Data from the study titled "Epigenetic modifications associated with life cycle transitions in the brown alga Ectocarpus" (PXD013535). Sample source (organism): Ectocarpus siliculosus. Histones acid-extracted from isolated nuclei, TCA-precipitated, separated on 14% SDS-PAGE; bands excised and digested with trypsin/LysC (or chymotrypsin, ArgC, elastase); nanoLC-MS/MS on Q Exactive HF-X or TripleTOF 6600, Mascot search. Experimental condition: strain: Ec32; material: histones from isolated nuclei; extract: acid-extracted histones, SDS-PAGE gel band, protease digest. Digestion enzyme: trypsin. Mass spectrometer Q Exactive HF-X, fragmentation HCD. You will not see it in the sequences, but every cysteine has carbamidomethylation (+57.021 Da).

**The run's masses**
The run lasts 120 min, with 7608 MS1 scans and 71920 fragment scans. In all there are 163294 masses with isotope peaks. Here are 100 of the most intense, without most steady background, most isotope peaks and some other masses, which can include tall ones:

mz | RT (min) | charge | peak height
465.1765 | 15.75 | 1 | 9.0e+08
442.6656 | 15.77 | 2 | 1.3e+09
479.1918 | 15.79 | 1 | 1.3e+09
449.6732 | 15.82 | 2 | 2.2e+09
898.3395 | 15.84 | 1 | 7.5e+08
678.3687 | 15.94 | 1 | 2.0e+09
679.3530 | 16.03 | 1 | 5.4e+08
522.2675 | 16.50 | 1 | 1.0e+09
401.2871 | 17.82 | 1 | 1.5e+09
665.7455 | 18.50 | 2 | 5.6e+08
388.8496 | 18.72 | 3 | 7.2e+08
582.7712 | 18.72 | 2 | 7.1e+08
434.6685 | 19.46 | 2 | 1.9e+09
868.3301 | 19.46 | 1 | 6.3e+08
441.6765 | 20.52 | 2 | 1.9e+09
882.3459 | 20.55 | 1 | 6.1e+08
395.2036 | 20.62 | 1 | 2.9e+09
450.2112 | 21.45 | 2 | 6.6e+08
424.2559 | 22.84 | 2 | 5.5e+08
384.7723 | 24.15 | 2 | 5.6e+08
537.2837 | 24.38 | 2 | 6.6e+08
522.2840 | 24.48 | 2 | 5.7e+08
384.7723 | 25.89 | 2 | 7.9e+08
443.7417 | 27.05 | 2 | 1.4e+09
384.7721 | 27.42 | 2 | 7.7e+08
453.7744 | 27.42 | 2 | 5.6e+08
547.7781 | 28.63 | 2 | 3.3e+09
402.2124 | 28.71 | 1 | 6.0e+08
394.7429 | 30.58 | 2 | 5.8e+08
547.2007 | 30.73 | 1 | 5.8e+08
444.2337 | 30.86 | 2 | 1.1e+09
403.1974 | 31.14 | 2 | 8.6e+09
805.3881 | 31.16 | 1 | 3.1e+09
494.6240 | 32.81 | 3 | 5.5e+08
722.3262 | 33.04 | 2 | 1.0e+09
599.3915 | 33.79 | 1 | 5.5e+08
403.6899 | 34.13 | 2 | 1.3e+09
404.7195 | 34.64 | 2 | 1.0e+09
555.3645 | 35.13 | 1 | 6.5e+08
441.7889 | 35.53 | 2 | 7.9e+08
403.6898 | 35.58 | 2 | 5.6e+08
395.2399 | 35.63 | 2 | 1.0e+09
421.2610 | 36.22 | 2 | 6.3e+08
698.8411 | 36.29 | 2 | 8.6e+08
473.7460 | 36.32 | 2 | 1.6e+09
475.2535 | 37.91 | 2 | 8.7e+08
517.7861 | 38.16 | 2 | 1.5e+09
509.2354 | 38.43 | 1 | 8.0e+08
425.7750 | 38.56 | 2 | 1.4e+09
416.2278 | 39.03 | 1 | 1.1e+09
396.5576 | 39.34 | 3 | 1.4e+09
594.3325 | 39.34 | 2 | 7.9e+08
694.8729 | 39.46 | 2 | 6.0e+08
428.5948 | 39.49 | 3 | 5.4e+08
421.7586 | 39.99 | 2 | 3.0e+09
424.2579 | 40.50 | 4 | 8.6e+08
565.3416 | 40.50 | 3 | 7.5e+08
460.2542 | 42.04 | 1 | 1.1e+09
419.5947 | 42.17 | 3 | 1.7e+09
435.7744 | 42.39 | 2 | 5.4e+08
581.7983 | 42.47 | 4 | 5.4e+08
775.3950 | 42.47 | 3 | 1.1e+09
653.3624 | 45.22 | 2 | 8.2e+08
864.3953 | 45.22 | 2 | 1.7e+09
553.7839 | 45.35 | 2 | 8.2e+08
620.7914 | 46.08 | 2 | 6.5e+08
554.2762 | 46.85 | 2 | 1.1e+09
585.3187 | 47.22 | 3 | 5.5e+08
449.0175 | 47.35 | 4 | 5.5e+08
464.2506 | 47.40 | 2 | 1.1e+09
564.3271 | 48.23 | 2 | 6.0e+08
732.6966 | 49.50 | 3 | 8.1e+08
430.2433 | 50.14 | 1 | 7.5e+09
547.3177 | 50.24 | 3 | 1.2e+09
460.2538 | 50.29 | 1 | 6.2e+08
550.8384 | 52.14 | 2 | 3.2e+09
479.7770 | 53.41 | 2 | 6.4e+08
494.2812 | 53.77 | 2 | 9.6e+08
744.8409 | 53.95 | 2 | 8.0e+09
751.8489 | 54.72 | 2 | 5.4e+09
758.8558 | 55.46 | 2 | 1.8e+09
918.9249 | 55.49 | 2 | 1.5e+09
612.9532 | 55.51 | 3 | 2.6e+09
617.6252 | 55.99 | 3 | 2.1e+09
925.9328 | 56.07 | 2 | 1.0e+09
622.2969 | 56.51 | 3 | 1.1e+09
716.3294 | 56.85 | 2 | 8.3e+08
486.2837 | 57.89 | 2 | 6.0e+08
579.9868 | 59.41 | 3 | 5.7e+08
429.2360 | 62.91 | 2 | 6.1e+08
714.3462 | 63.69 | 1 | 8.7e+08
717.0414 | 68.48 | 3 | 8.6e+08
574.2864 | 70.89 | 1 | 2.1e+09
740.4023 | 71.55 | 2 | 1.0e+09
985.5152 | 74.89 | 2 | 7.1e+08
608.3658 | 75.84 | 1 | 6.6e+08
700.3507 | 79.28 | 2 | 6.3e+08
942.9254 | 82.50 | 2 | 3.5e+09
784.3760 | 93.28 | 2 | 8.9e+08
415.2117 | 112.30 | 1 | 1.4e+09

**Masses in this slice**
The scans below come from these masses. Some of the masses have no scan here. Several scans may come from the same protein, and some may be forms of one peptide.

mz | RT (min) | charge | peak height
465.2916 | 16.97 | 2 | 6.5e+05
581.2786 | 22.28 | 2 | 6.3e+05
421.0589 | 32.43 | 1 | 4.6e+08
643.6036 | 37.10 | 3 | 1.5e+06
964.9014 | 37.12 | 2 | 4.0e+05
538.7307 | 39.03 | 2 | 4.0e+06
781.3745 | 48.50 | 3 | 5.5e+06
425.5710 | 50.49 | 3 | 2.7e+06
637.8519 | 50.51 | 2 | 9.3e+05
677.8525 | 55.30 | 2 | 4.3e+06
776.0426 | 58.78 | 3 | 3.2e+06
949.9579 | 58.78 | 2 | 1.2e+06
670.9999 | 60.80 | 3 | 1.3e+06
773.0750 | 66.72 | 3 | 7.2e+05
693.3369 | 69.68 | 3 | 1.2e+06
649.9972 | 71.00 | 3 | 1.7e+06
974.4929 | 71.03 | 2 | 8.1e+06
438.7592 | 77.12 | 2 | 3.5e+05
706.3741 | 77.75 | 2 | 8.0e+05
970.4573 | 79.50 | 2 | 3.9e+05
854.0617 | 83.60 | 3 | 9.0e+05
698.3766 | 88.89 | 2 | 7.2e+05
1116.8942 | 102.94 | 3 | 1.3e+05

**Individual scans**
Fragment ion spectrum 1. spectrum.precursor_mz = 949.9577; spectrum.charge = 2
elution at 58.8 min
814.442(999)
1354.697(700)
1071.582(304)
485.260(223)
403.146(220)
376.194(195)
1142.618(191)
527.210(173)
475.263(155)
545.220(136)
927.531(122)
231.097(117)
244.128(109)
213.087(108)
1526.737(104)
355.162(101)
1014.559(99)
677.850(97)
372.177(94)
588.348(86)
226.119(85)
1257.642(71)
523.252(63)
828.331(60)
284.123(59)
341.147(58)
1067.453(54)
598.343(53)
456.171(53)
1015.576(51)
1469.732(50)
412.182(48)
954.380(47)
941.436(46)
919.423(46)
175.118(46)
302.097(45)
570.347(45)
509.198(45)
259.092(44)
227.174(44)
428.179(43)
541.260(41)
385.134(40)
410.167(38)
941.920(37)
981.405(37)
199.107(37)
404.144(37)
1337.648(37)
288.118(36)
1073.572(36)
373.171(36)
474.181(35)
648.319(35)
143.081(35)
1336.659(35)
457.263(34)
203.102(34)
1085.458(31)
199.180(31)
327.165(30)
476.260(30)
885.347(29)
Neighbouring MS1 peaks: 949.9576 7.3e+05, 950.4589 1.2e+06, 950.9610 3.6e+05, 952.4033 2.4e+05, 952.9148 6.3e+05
Match: AATEGDPDAGSIPEIVSNR (confidence 0.99)
Peak annotations: b2 (143.081), y1 (175.118), int(TE-28) (203.102), int(DP) (213.087), b3-18 (226.119), int(TE) (231.097), b3 (244.128), int(PDA) (284.123), int(TEG) (288.118), int(EGD) (302.097), int(PDAG) (341.147), b4-18 (355.162), b4 (373.171), y3 (376.194), int(GDPD) (385.134), int(TEGD) (403.146), b5-18 (412.182), int(PDAGS) (428.179), y4 (475.263), b6-18 (527.210), int(PDAGSI) (541.260), b6 (545.220), y5 (588.348), y13^2+ (677.850), y7 (814.442), b9 (828.331), b10 (885.347), y8 (927.531), precursor-17^2+ (941.436), b11-18 (954.380), y9 (1014.559), b12-18 (1067.453), y10 (1071.582), b12 (1085.458), y11 (1142.618), y12 (1257.642), y13 (1354.697), y14 (1469.732), y15 (1526.737)

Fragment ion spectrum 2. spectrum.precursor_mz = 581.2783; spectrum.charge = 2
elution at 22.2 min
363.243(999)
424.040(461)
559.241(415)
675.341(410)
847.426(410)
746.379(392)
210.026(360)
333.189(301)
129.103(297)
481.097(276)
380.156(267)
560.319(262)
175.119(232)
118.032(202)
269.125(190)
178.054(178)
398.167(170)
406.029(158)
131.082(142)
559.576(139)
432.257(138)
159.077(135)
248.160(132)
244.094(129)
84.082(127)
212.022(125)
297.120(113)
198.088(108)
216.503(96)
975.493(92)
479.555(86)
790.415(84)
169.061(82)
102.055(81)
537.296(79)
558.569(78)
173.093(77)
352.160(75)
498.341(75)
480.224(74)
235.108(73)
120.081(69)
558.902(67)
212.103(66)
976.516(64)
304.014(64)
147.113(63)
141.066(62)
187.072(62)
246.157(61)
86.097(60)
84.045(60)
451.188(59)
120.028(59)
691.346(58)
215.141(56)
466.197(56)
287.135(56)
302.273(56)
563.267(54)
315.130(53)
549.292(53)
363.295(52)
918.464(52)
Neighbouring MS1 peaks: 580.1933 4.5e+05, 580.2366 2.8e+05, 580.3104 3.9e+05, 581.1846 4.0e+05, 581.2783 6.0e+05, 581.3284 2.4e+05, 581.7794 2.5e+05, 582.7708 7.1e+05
Match: EGGATADQVSAR (confidence 0.99)
Peak annotations: imm. E-18 (84.045), a1 (102.055), a2 (159.077), b2-18 (169.061), y1 (175.119), b2 (187.072), b3 (244.094), y2 (246.157), a4 (287.135), b4-18 (297.120), b4 (315.130), y3 (333.189), b5-18 (398.167), y4 (432.257), y5 (560.319), y6 (675.341), y7 (746.379), y8 (847.426), y9 (918.464), y10 (975.493)

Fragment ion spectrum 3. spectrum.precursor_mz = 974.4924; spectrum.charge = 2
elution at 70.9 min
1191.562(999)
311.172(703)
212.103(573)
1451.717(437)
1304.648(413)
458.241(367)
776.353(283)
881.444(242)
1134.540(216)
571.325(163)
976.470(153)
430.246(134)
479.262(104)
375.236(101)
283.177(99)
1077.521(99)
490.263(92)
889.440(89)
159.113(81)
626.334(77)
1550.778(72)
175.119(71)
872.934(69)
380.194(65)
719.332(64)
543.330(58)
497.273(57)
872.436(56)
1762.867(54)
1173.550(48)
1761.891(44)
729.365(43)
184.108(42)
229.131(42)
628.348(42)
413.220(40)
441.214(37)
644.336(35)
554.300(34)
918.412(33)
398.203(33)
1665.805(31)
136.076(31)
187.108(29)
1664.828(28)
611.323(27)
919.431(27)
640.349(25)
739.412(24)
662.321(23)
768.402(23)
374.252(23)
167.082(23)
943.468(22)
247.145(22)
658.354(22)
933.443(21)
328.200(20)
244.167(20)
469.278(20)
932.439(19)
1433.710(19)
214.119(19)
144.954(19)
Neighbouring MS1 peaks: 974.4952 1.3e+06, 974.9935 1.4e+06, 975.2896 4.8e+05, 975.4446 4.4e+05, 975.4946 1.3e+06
Match: SVPNVFIGGTSIGGGDDTVR (confidence 0.99)
Peak annotations: a2 (159.113), y1 (175.119), int(PN-28) (184.108), b2 (187.108), int(PN) (212.103), int(NV) (214.119), int(VF) (247.145), int(VPN) (311.172), y3 (375.236), b4-18 (380.194), b4 (398.203), int(PNVF) (458.241), a5 (469.278), b5-18 (479.262), y4 (490.263), b5 (497.273), int(PNVFI) (571.325), b6-18 (626.334), int(PNVFIG) (628.348), b6 (644.336), y7 (719.332), b7-18 (739.412), y8 (776.353), y18-18^2+ (872.436), y18-17^2+ (872.934), y18^2+ (881.444), y9 (889.440), y10 (976.470), y11 (1077.521), y12 (1134.540), y13-18 (1173.550), y13 (1191.562), y14 (1304.648), y15-18 (1433.710), y15 (1451.717), y16 (1550.778), y17 (1664.828), y18 (1761.891)

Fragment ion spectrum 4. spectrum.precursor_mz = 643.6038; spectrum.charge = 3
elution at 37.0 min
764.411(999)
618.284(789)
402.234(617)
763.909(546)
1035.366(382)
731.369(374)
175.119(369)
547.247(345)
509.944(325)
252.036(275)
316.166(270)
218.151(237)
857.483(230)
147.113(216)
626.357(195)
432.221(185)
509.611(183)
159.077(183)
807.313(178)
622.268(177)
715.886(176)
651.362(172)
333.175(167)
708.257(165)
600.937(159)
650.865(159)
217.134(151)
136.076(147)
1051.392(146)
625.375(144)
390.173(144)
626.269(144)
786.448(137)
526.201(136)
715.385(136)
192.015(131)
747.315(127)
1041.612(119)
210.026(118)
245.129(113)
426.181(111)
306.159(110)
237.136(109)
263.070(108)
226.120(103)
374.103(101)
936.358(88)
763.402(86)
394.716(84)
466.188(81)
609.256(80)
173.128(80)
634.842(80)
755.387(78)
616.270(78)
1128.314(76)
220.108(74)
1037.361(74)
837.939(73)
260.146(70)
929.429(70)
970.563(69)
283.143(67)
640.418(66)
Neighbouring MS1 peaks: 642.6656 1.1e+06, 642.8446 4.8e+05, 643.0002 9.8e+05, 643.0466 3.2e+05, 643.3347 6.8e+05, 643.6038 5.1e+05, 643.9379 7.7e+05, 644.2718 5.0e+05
Match: SSDRM(ox)DVEDM(ox)LADQER (confidence 0.99)
Peak annotations: y1 (175.119), y3 (432.221), b9^2+ (526.201), y4 (547.247), y5 (618.284), precursor-64^3+ (622.268), b6 (708.257), y6 (731.369), y8-64 (929.429), b8 (936.358), b9 (1051.392)

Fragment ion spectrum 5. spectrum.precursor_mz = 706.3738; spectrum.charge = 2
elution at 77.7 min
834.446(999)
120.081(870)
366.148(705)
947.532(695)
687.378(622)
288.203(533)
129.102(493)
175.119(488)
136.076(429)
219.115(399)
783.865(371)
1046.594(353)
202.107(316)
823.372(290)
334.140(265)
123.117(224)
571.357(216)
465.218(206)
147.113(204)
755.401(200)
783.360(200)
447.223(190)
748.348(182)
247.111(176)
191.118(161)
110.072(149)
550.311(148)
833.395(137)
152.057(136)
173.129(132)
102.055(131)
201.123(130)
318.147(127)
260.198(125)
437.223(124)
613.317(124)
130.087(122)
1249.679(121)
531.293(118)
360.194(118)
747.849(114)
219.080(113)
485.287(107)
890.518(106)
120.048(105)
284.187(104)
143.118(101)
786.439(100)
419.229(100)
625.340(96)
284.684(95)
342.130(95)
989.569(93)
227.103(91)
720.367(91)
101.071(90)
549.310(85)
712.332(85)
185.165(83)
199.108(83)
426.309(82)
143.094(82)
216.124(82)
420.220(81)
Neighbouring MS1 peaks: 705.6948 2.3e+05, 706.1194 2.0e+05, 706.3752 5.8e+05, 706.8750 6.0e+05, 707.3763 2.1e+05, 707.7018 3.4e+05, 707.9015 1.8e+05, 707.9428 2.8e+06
Match: FAM(ox)VLFGVQDLR (confidence 0.99)
Peak annotations: imm. Q (101.071), imm. F (120.081), y1 (175.119), a2 (191.118), int(AM(ox)) (219.080), b2 (219.115), int(M(ox)V) (247.111), y2 (288.203), int(AM(ox)V) (318.147), int(M(ox)VL) (360.194), b3 (366.148), a4 (437.223), b4 (465.218), y4 (531.293), y6 (687.378), y7 (834.446), y8 (947.532), y9 (1046.594)

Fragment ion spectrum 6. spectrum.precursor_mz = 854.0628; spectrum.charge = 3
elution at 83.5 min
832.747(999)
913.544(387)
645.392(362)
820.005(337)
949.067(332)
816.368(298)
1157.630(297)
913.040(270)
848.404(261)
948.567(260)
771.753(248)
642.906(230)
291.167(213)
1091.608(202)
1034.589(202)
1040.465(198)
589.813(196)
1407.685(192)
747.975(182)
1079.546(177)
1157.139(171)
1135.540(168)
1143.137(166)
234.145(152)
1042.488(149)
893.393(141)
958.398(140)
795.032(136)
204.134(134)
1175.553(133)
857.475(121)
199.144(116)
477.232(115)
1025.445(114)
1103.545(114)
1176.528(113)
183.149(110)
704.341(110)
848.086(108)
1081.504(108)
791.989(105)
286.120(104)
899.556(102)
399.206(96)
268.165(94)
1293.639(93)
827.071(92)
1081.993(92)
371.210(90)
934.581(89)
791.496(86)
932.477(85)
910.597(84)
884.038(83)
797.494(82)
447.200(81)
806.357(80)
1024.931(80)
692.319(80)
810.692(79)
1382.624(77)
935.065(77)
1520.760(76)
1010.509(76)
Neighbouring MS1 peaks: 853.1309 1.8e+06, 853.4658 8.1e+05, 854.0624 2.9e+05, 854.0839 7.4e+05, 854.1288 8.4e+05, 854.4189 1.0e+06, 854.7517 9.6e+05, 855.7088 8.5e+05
Match: unassigned
Some peaks fit a peptide that may have been co-isolated: RGMSIM(ox)NSFINDVFERVAGESGK/3 at m/z 854.08, with y2 (204.134), y3 (291.167), y5 (477.232), b6 (692.319), b8 (893.393), y9 (932.477), b9 (1040.465), y10 (1079.546), y12 (1293.639), b12 (1382.624), y13 (1407.685), y14 (1520.760)

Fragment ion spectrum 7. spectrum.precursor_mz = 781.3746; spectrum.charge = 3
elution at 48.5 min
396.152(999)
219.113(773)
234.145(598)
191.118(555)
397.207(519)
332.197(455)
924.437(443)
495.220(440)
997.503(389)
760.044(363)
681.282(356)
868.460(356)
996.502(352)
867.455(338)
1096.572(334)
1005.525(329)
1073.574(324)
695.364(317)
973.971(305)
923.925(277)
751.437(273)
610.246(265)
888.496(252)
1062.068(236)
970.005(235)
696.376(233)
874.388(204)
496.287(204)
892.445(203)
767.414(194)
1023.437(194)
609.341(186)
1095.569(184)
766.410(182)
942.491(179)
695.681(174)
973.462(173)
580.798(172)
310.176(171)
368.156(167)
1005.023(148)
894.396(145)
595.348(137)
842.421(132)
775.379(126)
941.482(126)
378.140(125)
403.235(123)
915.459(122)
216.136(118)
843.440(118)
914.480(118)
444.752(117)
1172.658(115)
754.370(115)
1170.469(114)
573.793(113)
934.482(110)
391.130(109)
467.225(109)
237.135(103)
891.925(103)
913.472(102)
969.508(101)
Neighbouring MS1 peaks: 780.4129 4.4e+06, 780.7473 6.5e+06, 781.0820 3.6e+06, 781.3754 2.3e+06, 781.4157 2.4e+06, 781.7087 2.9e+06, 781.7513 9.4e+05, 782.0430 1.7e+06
Match: (ac)-SEHVDAVNEM(ox)VGQHGVVVYSK (confidence 0.99)
Peak annotations: y2-18 (216.136), y2 (234.145), int(HV) (237.135), a3 (368.156), b3-18 (378.140), int(NEM(ox)) (391.130), b3 (396.152), y3 (397.207), y8^2+ (444.752), a4 (467.225), b4 (495.220), y5 (595.348), b5 (610.246), b6 (681.282), y7 (751.437), precursor-64^3+ (760.044), precursor-18^3+ (775.379), b16^2+ (874.388), y8 (888.496), b8 (894.396), y17-18^2+ (915.459), b17^2+ (923.925), b18^2+ (973.462), b18^2+ 13C (973.971), b9 (1023.437), y10 (1073.574), b10 (1170.469), y11 (1172.658)
Likely also present: AFLAANKDKEGVVETASGLQYK/3 at m/z 780.41, with b2 (219.113), y2 (310.176), b3 (332.197), b4 (403.235), y7 (766.410), y8 (867.455), y9 (996.502), y10 (1095.569)

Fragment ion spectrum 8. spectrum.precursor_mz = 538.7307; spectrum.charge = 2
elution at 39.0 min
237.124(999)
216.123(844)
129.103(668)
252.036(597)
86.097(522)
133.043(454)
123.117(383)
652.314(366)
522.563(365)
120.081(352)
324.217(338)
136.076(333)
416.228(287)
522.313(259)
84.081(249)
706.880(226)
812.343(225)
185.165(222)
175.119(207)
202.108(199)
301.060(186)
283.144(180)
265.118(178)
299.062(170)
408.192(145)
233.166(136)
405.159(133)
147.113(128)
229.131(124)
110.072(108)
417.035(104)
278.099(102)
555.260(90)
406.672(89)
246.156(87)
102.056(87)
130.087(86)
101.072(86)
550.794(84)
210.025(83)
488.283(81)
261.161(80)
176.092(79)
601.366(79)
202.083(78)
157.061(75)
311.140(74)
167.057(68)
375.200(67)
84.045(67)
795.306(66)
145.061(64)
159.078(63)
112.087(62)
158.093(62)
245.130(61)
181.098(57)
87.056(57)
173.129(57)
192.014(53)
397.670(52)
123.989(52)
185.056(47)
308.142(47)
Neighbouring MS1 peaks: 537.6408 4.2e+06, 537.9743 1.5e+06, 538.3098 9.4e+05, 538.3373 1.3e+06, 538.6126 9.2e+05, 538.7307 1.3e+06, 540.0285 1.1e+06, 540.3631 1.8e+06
Match: TYCPFCTK (confidence 0.99)
Peak annotations: imm. K-17 (84.081), imm. F (120.081), y1-18 (129.103), y1-17 (130.087), imm. C(cam) (133.043), imm. Y (136.076), y1 (147.113), a2 (237.124), b2 (265.118), y6-18^2+ (397.670), int(CPF) (405.159), y6^2+ (406.672), y3 (408.192), y4 (555.260), y5 (652.314), y6 (812.343)

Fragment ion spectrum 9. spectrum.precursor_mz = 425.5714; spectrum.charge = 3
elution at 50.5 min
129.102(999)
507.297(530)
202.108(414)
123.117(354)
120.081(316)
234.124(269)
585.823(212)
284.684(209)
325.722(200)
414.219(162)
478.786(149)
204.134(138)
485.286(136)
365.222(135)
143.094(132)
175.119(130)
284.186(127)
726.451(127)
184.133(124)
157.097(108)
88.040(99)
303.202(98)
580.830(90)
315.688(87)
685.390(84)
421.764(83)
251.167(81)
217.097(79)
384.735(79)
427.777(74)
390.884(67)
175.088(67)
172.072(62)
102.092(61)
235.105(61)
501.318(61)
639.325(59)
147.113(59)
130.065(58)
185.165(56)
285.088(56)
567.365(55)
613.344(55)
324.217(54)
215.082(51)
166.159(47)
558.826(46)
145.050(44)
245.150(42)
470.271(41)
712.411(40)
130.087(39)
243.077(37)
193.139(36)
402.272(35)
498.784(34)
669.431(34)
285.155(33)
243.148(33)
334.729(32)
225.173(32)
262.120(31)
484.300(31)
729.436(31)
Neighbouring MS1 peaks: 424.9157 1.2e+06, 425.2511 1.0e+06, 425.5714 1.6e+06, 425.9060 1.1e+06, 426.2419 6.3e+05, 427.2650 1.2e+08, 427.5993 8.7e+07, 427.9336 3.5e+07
Match: NFGNIVEGLRR (confidence 0.99)
Peak annotations: imm. F (120.081), y1 (175.119), a2 (234.124), y4^2+ (251.167), b2 (262.120), int(GNI) (285.155), y5^2+ (315.688), y6^2+ (365.222), y7^2+ (421.764), y8-17^2+ (470.271), y8^2+ (478.786), y4-17 (484.300), y9-17^2+ (498.784), y9^2+ (507.297), y10^2+ (580.830), y5-17 (613.344), y6-17 (712.411), y6 (729.436)
Likely also present: GVDFKGPGLVVGK/3 at m/z 424.92, with y1 (147.113), b2 (157.097), y2 (204.134), y3 (303.202), y4 (402.272), y7 (669.431), y8 (726.451)

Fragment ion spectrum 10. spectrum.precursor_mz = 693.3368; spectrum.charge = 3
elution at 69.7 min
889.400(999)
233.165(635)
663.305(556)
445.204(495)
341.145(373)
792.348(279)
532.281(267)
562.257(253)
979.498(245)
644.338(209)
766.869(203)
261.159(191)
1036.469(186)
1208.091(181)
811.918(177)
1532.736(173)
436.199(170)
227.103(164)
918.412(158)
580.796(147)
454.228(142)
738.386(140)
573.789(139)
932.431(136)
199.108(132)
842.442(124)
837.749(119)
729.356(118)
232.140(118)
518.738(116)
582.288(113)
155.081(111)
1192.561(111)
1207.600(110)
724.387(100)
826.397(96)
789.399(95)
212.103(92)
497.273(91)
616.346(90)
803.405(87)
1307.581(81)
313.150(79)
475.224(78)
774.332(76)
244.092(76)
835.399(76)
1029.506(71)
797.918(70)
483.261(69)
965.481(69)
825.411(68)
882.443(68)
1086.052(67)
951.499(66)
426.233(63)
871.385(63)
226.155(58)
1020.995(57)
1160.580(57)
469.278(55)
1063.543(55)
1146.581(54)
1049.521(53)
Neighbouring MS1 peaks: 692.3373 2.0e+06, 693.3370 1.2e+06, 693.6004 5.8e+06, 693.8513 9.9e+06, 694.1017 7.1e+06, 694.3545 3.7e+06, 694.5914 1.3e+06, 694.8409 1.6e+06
Match: unassigned
Some peaks fit a peptide that may have been co-isolated: IFPGGEIQFLHPKDGVFPETSNEGR/4 at m/z 693.60, with y2 (232.140), b2 (261.159), y4 (475.224), y5 (562.257), y6 (663.305), y7 (792.348), b8 (842.442), y8 (889.400), y9 (1036.469), y11 (1192.561), y12 (1307.581), y14 (1532.736)

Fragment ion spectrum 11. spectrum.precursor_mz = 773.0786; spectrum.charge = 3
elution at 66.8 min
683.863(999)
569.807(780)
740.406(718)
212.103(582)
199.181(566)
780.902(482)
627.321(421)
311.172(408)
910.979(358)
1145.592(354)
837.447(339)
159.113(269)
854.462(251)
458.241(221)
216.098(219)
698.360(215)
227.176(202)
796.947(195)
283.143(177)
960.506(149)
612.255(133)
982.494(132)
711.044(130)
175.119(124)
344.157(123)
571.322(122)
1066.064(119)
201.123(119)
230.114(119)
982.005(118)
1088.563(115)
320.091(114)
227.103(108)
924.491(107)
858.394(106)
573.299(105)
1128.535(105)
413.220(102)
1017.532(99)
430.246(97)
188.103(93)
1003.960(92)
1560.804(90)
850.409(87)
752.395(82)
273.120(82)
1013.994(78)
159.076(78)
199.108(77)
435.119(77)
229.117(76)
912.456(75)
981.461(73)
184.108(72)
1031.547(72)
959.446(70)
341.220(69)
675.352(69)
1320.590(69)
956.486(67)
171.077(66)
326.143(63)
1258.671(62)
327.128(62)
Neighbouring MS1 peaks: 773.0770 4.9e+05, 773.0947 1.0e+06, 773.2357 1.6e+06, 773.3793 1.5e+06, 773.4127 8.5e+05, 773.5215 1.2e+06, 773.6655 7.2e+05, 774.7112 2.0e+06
Against scan 3, this peptide measures about 369.24 Da heavier. Moved by the same mass, divided by the ion's charge: scan 3's y7 to 1088.563 (y10 here), y8 to 1145.592 (y11 here), y9 to 1258.671 (y12 here), y13 to 1560.804 (y16 here), y18^2+ to 1066.064 (y21^2+ here).
Match: SVPNVFIGGTSIGGGDDTVRLQK (confidence 0.99)
Peak annotations: a2 (159.113), int(GGT) (216.098), int(VPN) (311.172), y7^2+ (430.246), int(PNVF) (458.241), int(PNVFI) (571.322), y11^2+ (573.299), b6-17 (627.321), y21^3+ (711.044), b7-17 (740.406), y15^2+ (752.395), y16^2+ (780.902), y17^2+ (837.447), y18^2+ (910.979), b20-18^2+ (956.486), y19^2+ (960.506), y20^2+ (1017.532), y9 (1031.547), y21^2+ (1066.064), y10 (1088.563), y11 (1145.592), y12 (1258.671), y16 (1560.804)

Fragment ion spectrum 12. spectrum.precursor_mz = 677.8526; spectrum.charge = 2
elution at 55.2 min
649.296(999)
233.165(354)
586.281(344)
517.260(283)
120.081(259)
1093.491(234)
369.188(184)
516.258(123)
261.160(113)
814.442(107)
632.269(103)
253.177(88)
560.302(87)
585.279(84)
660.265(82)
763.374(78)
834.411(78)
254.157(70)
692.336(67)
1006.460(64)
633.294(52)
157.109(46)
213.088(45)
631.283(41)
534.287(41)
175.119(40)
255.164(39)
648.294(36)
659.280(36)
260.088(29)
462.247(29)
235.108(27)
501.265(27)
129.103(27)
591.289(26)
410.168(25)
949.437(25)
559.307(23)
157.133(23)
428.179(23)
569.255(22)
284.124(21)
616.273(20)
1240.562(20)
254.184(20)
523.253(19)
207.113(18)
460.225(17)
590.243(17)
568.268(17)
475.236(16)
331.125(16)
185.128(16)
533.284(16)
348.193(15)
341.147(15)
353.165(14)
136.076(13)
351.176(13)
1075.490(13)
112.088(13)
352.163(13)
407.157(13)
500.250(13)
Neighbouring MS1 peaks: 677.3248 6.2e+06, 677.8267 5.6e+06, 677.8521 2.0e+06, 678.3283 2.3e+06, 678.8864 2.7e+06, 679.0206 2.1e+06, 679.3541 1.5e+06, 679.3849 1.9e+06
Against scan 1, the neutral mass is about 544.21 Da lighter. The peaks in common include that scan's y1 and y7. Shifted by that mass: that scan's b9 to 284.124 (b3 here).
Match: PDAGSIPEIVSNR (confidence 0.75)
Peak annotations: imm. R-17 (112.088), y1-18 (157.109), y1 (175.119), b2 (213.088), b3 (284.124), b4 (341.147), b5-18 (410.168), b5 (428.179), b6-18 (523.253), y7 (814.442)

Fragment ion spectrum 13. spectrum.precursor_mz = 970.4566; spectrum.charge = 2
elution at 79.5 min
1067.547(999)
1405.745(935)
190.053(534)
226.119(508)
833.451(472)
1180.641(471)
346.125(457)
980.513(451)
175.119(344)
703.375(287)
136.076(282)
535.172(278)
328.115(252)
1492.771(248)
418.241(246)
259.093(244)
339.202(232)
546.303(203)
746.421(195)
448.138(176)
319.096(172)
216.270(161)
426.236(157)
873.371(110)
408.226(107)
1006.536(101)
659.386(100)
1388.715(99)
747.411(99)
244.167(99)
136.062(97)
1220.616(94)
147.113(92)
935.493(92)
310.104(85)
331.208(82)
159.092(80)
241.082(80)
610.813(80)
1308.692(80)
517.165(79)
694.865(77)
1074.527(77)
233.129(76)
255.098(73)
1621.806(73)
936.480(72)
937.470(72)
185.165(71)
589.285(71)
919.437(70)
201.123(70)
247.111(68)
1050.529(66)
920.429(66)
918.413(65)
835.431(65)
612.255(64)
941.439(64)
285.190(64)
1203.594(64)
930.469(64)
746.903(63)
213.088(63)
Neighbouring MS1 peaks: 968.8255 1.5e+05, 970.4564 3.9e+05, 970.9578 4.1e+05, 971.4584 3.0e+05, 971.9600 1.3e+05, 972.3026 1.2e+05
Match: (ac)-M(ox)EESPQLSFSSLQSGVR (confidence 0.99)
Peak annotations: y1 (175.119), b1 (190.053), int(LS) (201.123), int(PQ) (226.119), int(EE-18) (241.082), b2-64 (255.098), int(EE) (259.093), b2 (319.096), int(EES-18) (328.115), y3 (331.208), int(PQL) (339.202), int(EES) (346.125), y8-18^2+ (408.226), y4 (418.241), int(SPQL) (426.236), b3 (448.138), b4-18 (517.165), b4 (535.172), y5 (546.303), y6 (659.386), y13-17^2+ (694.865), y13^2+ (703.375), y7 (746.421), y14^2+ (746.903), y14^2+ 13C (747.411), y8 (833.451), b7 (873.371), y9 (980.513), y10-17 (1050.529), y10 (1067.547), y11 (1180.641), y12 (1308.692), y13-17 (1388.715), y13 (1405.745), y14 (1492.771), y15 (1621.806)

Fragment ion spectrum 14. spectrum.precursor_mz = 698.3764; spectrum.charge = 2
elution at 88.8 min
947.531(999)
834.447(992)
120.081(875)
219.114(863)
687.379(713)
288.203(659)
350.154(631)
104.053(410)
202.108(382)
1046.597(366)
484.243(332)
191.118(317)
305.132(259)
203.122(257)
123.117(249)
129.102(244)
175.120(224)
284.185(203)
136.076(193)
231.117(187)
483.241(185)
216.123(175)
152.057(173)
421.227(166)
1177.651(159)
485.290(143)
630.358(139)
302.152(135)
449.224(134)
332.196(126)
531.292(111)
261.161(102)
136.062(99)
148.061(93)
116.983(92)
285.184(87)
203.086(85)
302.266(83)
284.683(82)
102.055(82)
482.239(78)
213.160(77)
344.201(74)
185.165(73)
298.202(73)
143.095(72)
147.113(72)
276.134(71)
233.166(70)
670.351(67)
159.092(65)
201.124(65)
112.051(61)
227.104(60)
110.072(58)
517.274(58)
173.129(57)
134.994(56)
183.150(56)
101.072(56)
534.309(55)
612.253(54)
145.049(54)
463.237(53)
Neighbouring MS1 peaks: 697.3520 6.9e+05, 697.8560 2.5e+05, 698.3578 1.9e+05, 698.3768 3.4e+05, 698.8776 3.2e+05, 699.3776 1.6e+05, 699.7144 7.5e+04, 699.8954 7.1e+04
Compared with scan 5, the neutral mass is about 15.99 Da lighter. Recurring here: scan 5's b2, y1, y2, y4, y6, y7, y8 and y9. Moved by the same mass: that scan's b3 to 350.154, b4 to 449.224.
Match: FAMVLFGVQDLR (confidence 0.99)
Peak annotations: imm. Q (101.072), imm. M (104.053), imm. F (120.081), y1 (175.120), int(VL-28) (185.165), a2 (191.118), int(AM) (203.086), int(MV-28) (203.122), int(VL) (213.160), b2 (219.114), int(MV) (231.117), int(LF-28) (233.166), int(LF) (261.161), y2 (288.203), int(AMV) (302.152), int(MVL) (344.201), b3 (350.154), a4 (421.227), b4 (449.224), y4 (531.292), y5 (630.358), y6-17 (670.351), y6 (687.379), y7 (834.447), y8 (947.531), y9 (1046.597), y10 (1177.651)

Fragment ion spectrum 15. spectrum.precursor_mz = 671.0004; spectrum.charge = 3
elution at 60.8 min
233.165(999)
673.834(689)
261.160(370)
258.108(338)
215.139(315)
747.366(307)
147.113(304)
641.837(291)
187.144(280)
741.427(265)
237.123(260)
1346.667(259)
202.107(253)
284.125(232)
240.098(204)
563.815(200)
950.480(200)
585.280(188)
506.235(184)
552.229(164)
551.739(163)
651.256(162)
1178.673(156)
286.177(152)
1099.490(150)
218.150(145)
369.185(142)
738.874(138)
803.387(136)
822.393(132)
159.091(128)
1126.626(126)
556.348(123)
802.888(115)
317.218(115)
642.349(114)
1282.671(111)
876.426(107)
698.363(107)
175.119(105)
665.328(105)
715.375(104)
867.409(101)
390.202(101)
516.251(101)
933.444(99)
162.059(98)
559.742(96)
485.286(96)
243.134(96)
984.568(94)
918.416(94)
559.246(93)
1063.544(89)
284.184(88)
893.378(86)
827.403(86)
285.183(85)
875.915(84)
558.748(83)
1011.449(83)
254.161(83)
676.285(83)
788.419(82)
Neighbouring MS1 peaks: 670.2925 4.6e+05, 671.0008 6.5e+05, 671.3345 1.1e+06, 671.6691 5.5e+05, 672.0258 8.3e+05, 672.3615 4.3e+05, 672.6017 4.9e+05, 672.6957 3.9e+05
Match: FLEQFPADIQDM(ox)KDAVK (confidence 0.99)
Peak annotations: y1 (147.113), a2 (233.165), b2 (261.160), int(PAD) (284.125), y3 (317.218), b3 (390.202), y12-64^2+ (641.837), b5 (665.328), y12^2+ (673.834), y13^2+ (747.366), y14-17^2+ (802.888), y14-17^2+ 13C (803.387), y15-17^2+ (867.409), y15^2+ (875.915), y9 (1063.544), y12-64 (1282.671), y12 (1346.667)

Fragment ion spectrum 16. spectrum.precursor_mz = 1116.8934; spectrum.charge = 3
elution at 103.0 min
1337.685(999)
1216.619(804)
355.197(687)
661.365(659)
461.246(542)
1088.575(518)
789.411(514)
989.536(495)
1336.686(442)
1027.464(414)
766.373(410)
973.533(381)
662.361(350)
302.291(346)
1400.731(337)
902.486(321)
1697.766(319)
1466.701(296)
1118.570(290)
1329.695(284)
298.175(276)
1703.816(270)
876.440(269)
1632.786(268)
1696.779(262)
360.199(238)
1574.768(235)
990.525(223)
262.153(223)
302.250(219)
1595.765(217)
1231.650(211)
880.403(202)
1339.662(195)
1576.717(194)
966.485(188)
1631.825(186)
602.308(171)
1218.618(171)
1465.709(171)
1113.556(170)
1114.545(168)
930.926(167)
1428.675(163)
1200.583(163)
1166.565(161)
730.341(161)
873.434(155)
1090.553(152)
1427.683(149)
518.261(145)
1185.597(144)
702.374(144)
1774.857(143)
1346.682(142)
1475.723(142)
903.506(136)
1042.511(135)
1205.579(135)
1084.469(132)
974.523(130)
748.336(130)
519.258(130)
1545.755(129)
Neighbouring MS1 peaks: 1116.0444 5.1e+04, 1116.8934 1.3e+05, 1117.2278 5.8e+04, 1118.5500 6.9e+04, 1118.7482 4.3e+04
Match: DVGAKYELIELDEVDNGSAIQDALQSITGQR selected as M+1 (confidence 0.95)
Peak annotations: y3 (360.199), y4 (461.246), y6 (661.365), y7 (789.411), b8 (876.440), y9 (973.533), b9 (989.536), y10 (1088.575), b10 (1118.570), y11 (1216.619), b11 (1231.650), y12 (1329.695), b12 (1346.682), y13 (1400.731), b13 (1475.723), b14 (1574.768)

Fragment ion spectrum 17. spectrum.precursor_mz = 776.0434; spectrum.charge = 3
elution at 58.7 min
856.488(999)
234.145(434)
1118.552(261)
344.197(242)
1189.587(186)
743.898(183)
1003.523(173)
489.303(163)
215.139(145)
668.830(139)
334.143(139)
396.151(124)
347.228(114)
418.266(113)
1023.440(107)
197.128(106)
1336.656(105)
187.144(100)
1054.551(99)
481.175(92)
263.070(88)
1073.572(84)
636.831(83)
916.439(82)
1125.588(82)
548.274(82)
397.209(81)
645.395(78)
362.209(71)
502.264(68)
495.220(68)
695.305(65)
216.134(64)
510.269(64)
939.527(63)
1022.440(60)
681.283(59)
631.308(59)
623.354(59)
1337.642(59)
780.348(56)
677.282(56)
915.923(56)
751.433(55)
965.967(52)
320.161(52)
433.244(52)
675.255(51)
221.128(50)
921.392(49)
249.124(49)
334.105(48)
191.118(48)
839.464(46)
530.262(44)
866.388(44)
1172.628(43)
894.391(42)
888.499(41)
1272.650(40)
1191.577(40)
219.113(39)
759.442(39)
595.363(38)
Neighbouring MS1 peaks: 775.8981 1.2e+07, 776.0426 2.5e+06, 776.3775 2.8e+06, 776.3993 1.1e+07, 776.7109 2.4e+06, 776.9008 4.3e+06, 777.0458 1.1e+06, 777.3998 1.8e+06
Compared with scan 7, this peptide measures about 15.99 Da lighter. Shared peaks include scan 7's b6, b8, b9, y2, y3, y7, y8 and y10. Shifted by that mass, divided by the ion's charge: that scan's b16^2+ to 866.388, b17^2+ to 915.923.
Match: (ac)-SEHVDAVNEMVGQHGVVVYSK (confidence 0.99)
Peak annotations: y2-18 (216.134), y2 (234.145), int(VVY) (362.209), b3 (396.151), y3 (397.209), b4 (495.220), b6 (681.283), y7 (751.433), b7 (780.348), b16^2+ (866.388), y8 (888.499), b8 (894.391), b17^2+ (915.923), b9 (1023.440), y10 (1073.572), y11 (1172.628)

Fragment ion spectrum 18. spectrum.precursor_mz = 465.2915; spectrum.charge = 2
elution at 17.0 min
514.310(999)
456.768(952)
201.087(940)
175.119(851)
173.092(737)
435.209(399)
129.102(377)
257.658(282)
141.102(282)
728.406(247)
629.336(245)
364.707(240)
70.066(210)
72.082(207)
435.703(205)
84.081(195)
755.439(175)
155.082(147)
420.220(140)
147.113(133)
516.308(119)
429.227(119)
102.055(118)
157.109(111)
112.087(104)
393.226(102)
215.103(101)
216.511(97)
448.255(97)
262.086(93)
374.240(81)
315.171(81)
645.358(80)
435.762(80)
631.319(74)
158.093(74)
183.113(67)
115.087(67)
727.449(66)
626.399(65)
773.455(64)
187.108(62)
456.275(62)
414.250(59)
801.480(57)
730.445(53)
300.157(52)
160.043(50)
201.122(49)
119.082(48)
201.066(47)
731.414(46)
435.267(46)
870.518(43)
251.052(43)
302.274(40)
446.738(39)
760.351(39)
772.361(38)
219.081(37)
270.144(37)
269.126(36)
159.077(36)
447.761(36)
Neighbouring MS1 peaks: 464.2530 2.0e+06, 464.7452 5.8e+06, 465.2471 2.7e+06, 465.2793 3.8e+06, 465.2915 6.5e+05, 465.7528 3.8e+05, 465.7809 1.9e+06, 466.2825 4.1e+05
Match: KALKDVGAK (confidence 0.55)
Peak annotations: imm. V (72.082), imm. K-17 (84.081), y1-18 (129.102), y1 (147.113), b2-17 (183.113), y2-17 (201.122), y4 (374.240), y7 (730.445), y8 (801.480)
Likely also present: AEVDPNKR/2 at m/z 464.75, with y1 (175.119), b2 (201.087), b3 (300.157), y4 (514.310), y5 (629.336), y6 (728.406)

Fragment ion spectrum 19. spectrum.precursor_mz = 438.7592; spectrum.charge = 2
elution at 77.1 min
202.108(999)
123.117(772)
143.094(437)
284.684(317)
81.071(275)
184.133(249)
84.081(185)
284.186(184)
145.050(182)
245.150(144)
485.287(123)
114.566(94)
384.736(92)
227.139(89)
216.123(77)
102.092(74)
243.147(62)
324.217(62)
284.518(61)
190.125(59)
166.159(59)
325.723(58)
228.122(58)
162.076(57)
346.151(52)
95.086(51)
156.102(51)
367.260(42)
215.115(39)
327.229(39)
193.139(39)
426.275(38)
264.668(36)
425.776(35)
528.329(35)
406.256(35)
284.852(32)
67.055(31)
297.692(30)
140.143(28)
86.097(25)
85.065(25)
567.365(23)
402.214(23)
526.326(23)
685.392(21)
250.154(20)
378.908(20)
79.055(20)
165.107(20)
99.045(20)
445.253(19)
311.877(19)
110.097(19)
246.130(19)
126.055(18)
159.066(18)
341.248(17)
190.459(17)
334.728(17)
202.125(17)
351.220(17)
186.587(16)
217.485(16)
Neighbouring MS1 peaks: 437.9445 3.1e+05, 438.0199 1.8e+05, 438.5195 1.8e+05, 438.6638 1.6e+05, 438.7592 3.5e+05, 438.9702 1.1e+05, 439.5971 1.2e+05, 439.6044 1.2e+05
Match: none found

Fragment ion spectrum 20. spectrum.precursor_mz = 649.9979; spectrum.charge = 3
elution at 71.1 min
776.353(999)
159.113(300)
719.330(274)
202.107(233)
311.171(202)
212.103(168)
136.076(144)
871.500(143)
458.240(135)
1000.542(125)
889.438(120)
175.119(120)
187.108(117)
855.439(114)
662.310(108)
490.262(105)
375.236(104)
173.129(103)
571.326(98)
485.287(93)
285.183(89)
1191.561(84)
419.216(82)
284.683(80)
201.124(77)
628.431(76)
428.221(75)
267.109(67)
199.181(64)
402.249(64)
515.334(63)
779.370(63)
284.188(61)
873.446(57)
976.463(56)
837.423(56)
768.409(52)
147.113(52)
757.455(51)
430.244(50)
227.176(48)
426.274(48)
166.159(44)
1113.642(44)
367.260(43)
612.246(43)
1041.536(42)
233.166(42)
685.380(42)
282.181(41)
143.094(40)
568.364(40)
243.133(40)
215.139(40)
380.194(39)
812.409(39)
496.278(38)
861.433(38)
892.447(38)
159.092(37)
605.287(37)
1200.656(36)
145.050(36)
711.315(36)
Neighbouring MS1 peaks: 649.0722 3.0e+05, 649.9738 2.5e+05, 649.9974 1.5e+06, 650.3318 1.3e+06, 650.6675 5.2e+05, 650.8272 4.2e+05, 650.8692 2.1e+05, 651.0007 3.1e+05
The same neutral mass as scan 3, in a different charge state and at about the same time. Shared peaks include that scan's y1, y3, y4, y7, y8, y9, y10 and y13.
Match: SVPNVFIGGTSIGGGDDTVR (confidence 0.99)
Peak annotations: a2 (159.113), int(SI-28) (173.129), y1 (175.119), b2 (187.108), int(SI) (201.124), int(PN) (212.103), int(VPN) (311.171), y3 (375.236), b4-18 (380.194), int(PNVF) (458.240), y4 (490.262), int(PNVFI) (571.326), y5 (605.287), y6 (662.310), y7 (719.330), y8 (776.353), y9 (889.438), y10 (976.463), b11-18 (1041.536), y13 (1191.561)
Likely also present: VSLENELINLR/2 at m/z 650.37, with y3 (402.249), y4 (515.334), y6 (757.455), y7 (871.500), y8 (1000.542), y10 (1200.656)

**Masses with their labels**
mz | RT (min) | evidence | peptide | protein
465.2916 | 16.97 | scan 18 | KALKDVGAK (uncertain) | GRX, if the peptide is right
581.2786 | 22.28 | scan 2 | EGGATADQVSAR | All0748 (D8LCB7)
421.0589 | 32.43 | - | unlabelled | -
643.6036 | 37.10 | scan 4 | SSDRM(ox)DVEDM(ox)LADQER | All0748 (D8LCB7)
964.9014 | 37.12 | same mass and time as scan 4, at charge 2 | SSDRM(ox)DVEDM(ox)LADQER | All0748 (D8LCB7)
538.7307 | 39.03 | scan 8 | TYCPFCTK | GRX
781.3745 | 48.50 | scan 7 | (ac)-SEHVDAVNEM(ox)VGQHGVVVYSK | GRX
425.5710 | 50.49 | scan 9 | NFGNIVEGLRR | All0748 (D8LCB7)
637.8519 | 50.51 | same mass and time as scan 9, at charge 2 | NFGNIVEGLRR | All0748 (D8LCB7)
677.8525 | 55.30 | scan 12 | PDAGSIPEIVSNR (uncertain) | All0748 (D8LCB7), if the peptide is right
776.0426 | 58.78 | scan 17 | (ac)-SEHVDAVNEMVGQHGVVVYSK | GRX
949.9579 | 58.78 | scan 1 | AATEGDPDAGSIPEIVSNR | All0748 (D8LCB7)
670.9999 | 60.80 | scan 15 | FLEQFPADIQDM(ox)KDAVK | Phenylalanine--tRNA ligase alpha subunit (D7FN85)
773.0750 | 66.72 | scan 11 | SVPNVFIGGTSIGGGDDTVRLQK | GRX
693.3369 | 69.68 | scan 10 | unlabelled | -
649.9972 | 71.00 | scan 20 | SVPNVFIGGTSIGGGDDTVR | GRX
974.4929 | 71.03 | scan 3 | SVPNVFIGGTSIGGGDDTVR | GRX
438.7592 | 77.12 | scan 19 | unlabelled | -
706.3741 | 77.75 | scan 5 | FAM(ox)VLFGVQDLR | Phenylalanine--tRNA ligase alpha subunit (D7FN85)
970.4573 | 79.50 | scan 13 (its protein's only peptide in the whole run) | (ac)-M(ox)EESPQLSFSSLQSGVR | Similar to Dynein light chain Tctex-type 1 (D8LB87) (rests on one peptide)
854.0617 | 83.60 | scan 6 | unlabelled | -
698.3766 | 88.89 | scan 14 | FAMVLFGVQDLR | Phenylalanine--tRNA ligase alpha subunit (D7FN85)
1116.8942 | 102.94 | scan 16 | DVGAKYELIELDEVDNGSAIQDALQSITGQR selected as M+1 | GRX

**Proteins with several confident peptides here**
- Scans 1, 2, 4 and 9: 4 peptides of All0748 (Esi_0100_0070, D8LCB7). These scans cover residues 136-147, 176-194 and 274-300 of its 323 residues. Scan 12 may belong here too.
- Scans 3, 7, 8, 11, 16, 17 and 20: 5 peptides of Glutaredoxin (GRX, D8LC00). These scans cover residues 2-30 and 37-90 of its 104 residues. Scan 18 may belong here too.
- Scans 5, 14 and 15: 2 peptides of Phenylalanine--tRNA ligase alpha subunit (Esi_0177_0023, D7FN85). These scans cover residues 405-416 and 425-441 of its 450 residues.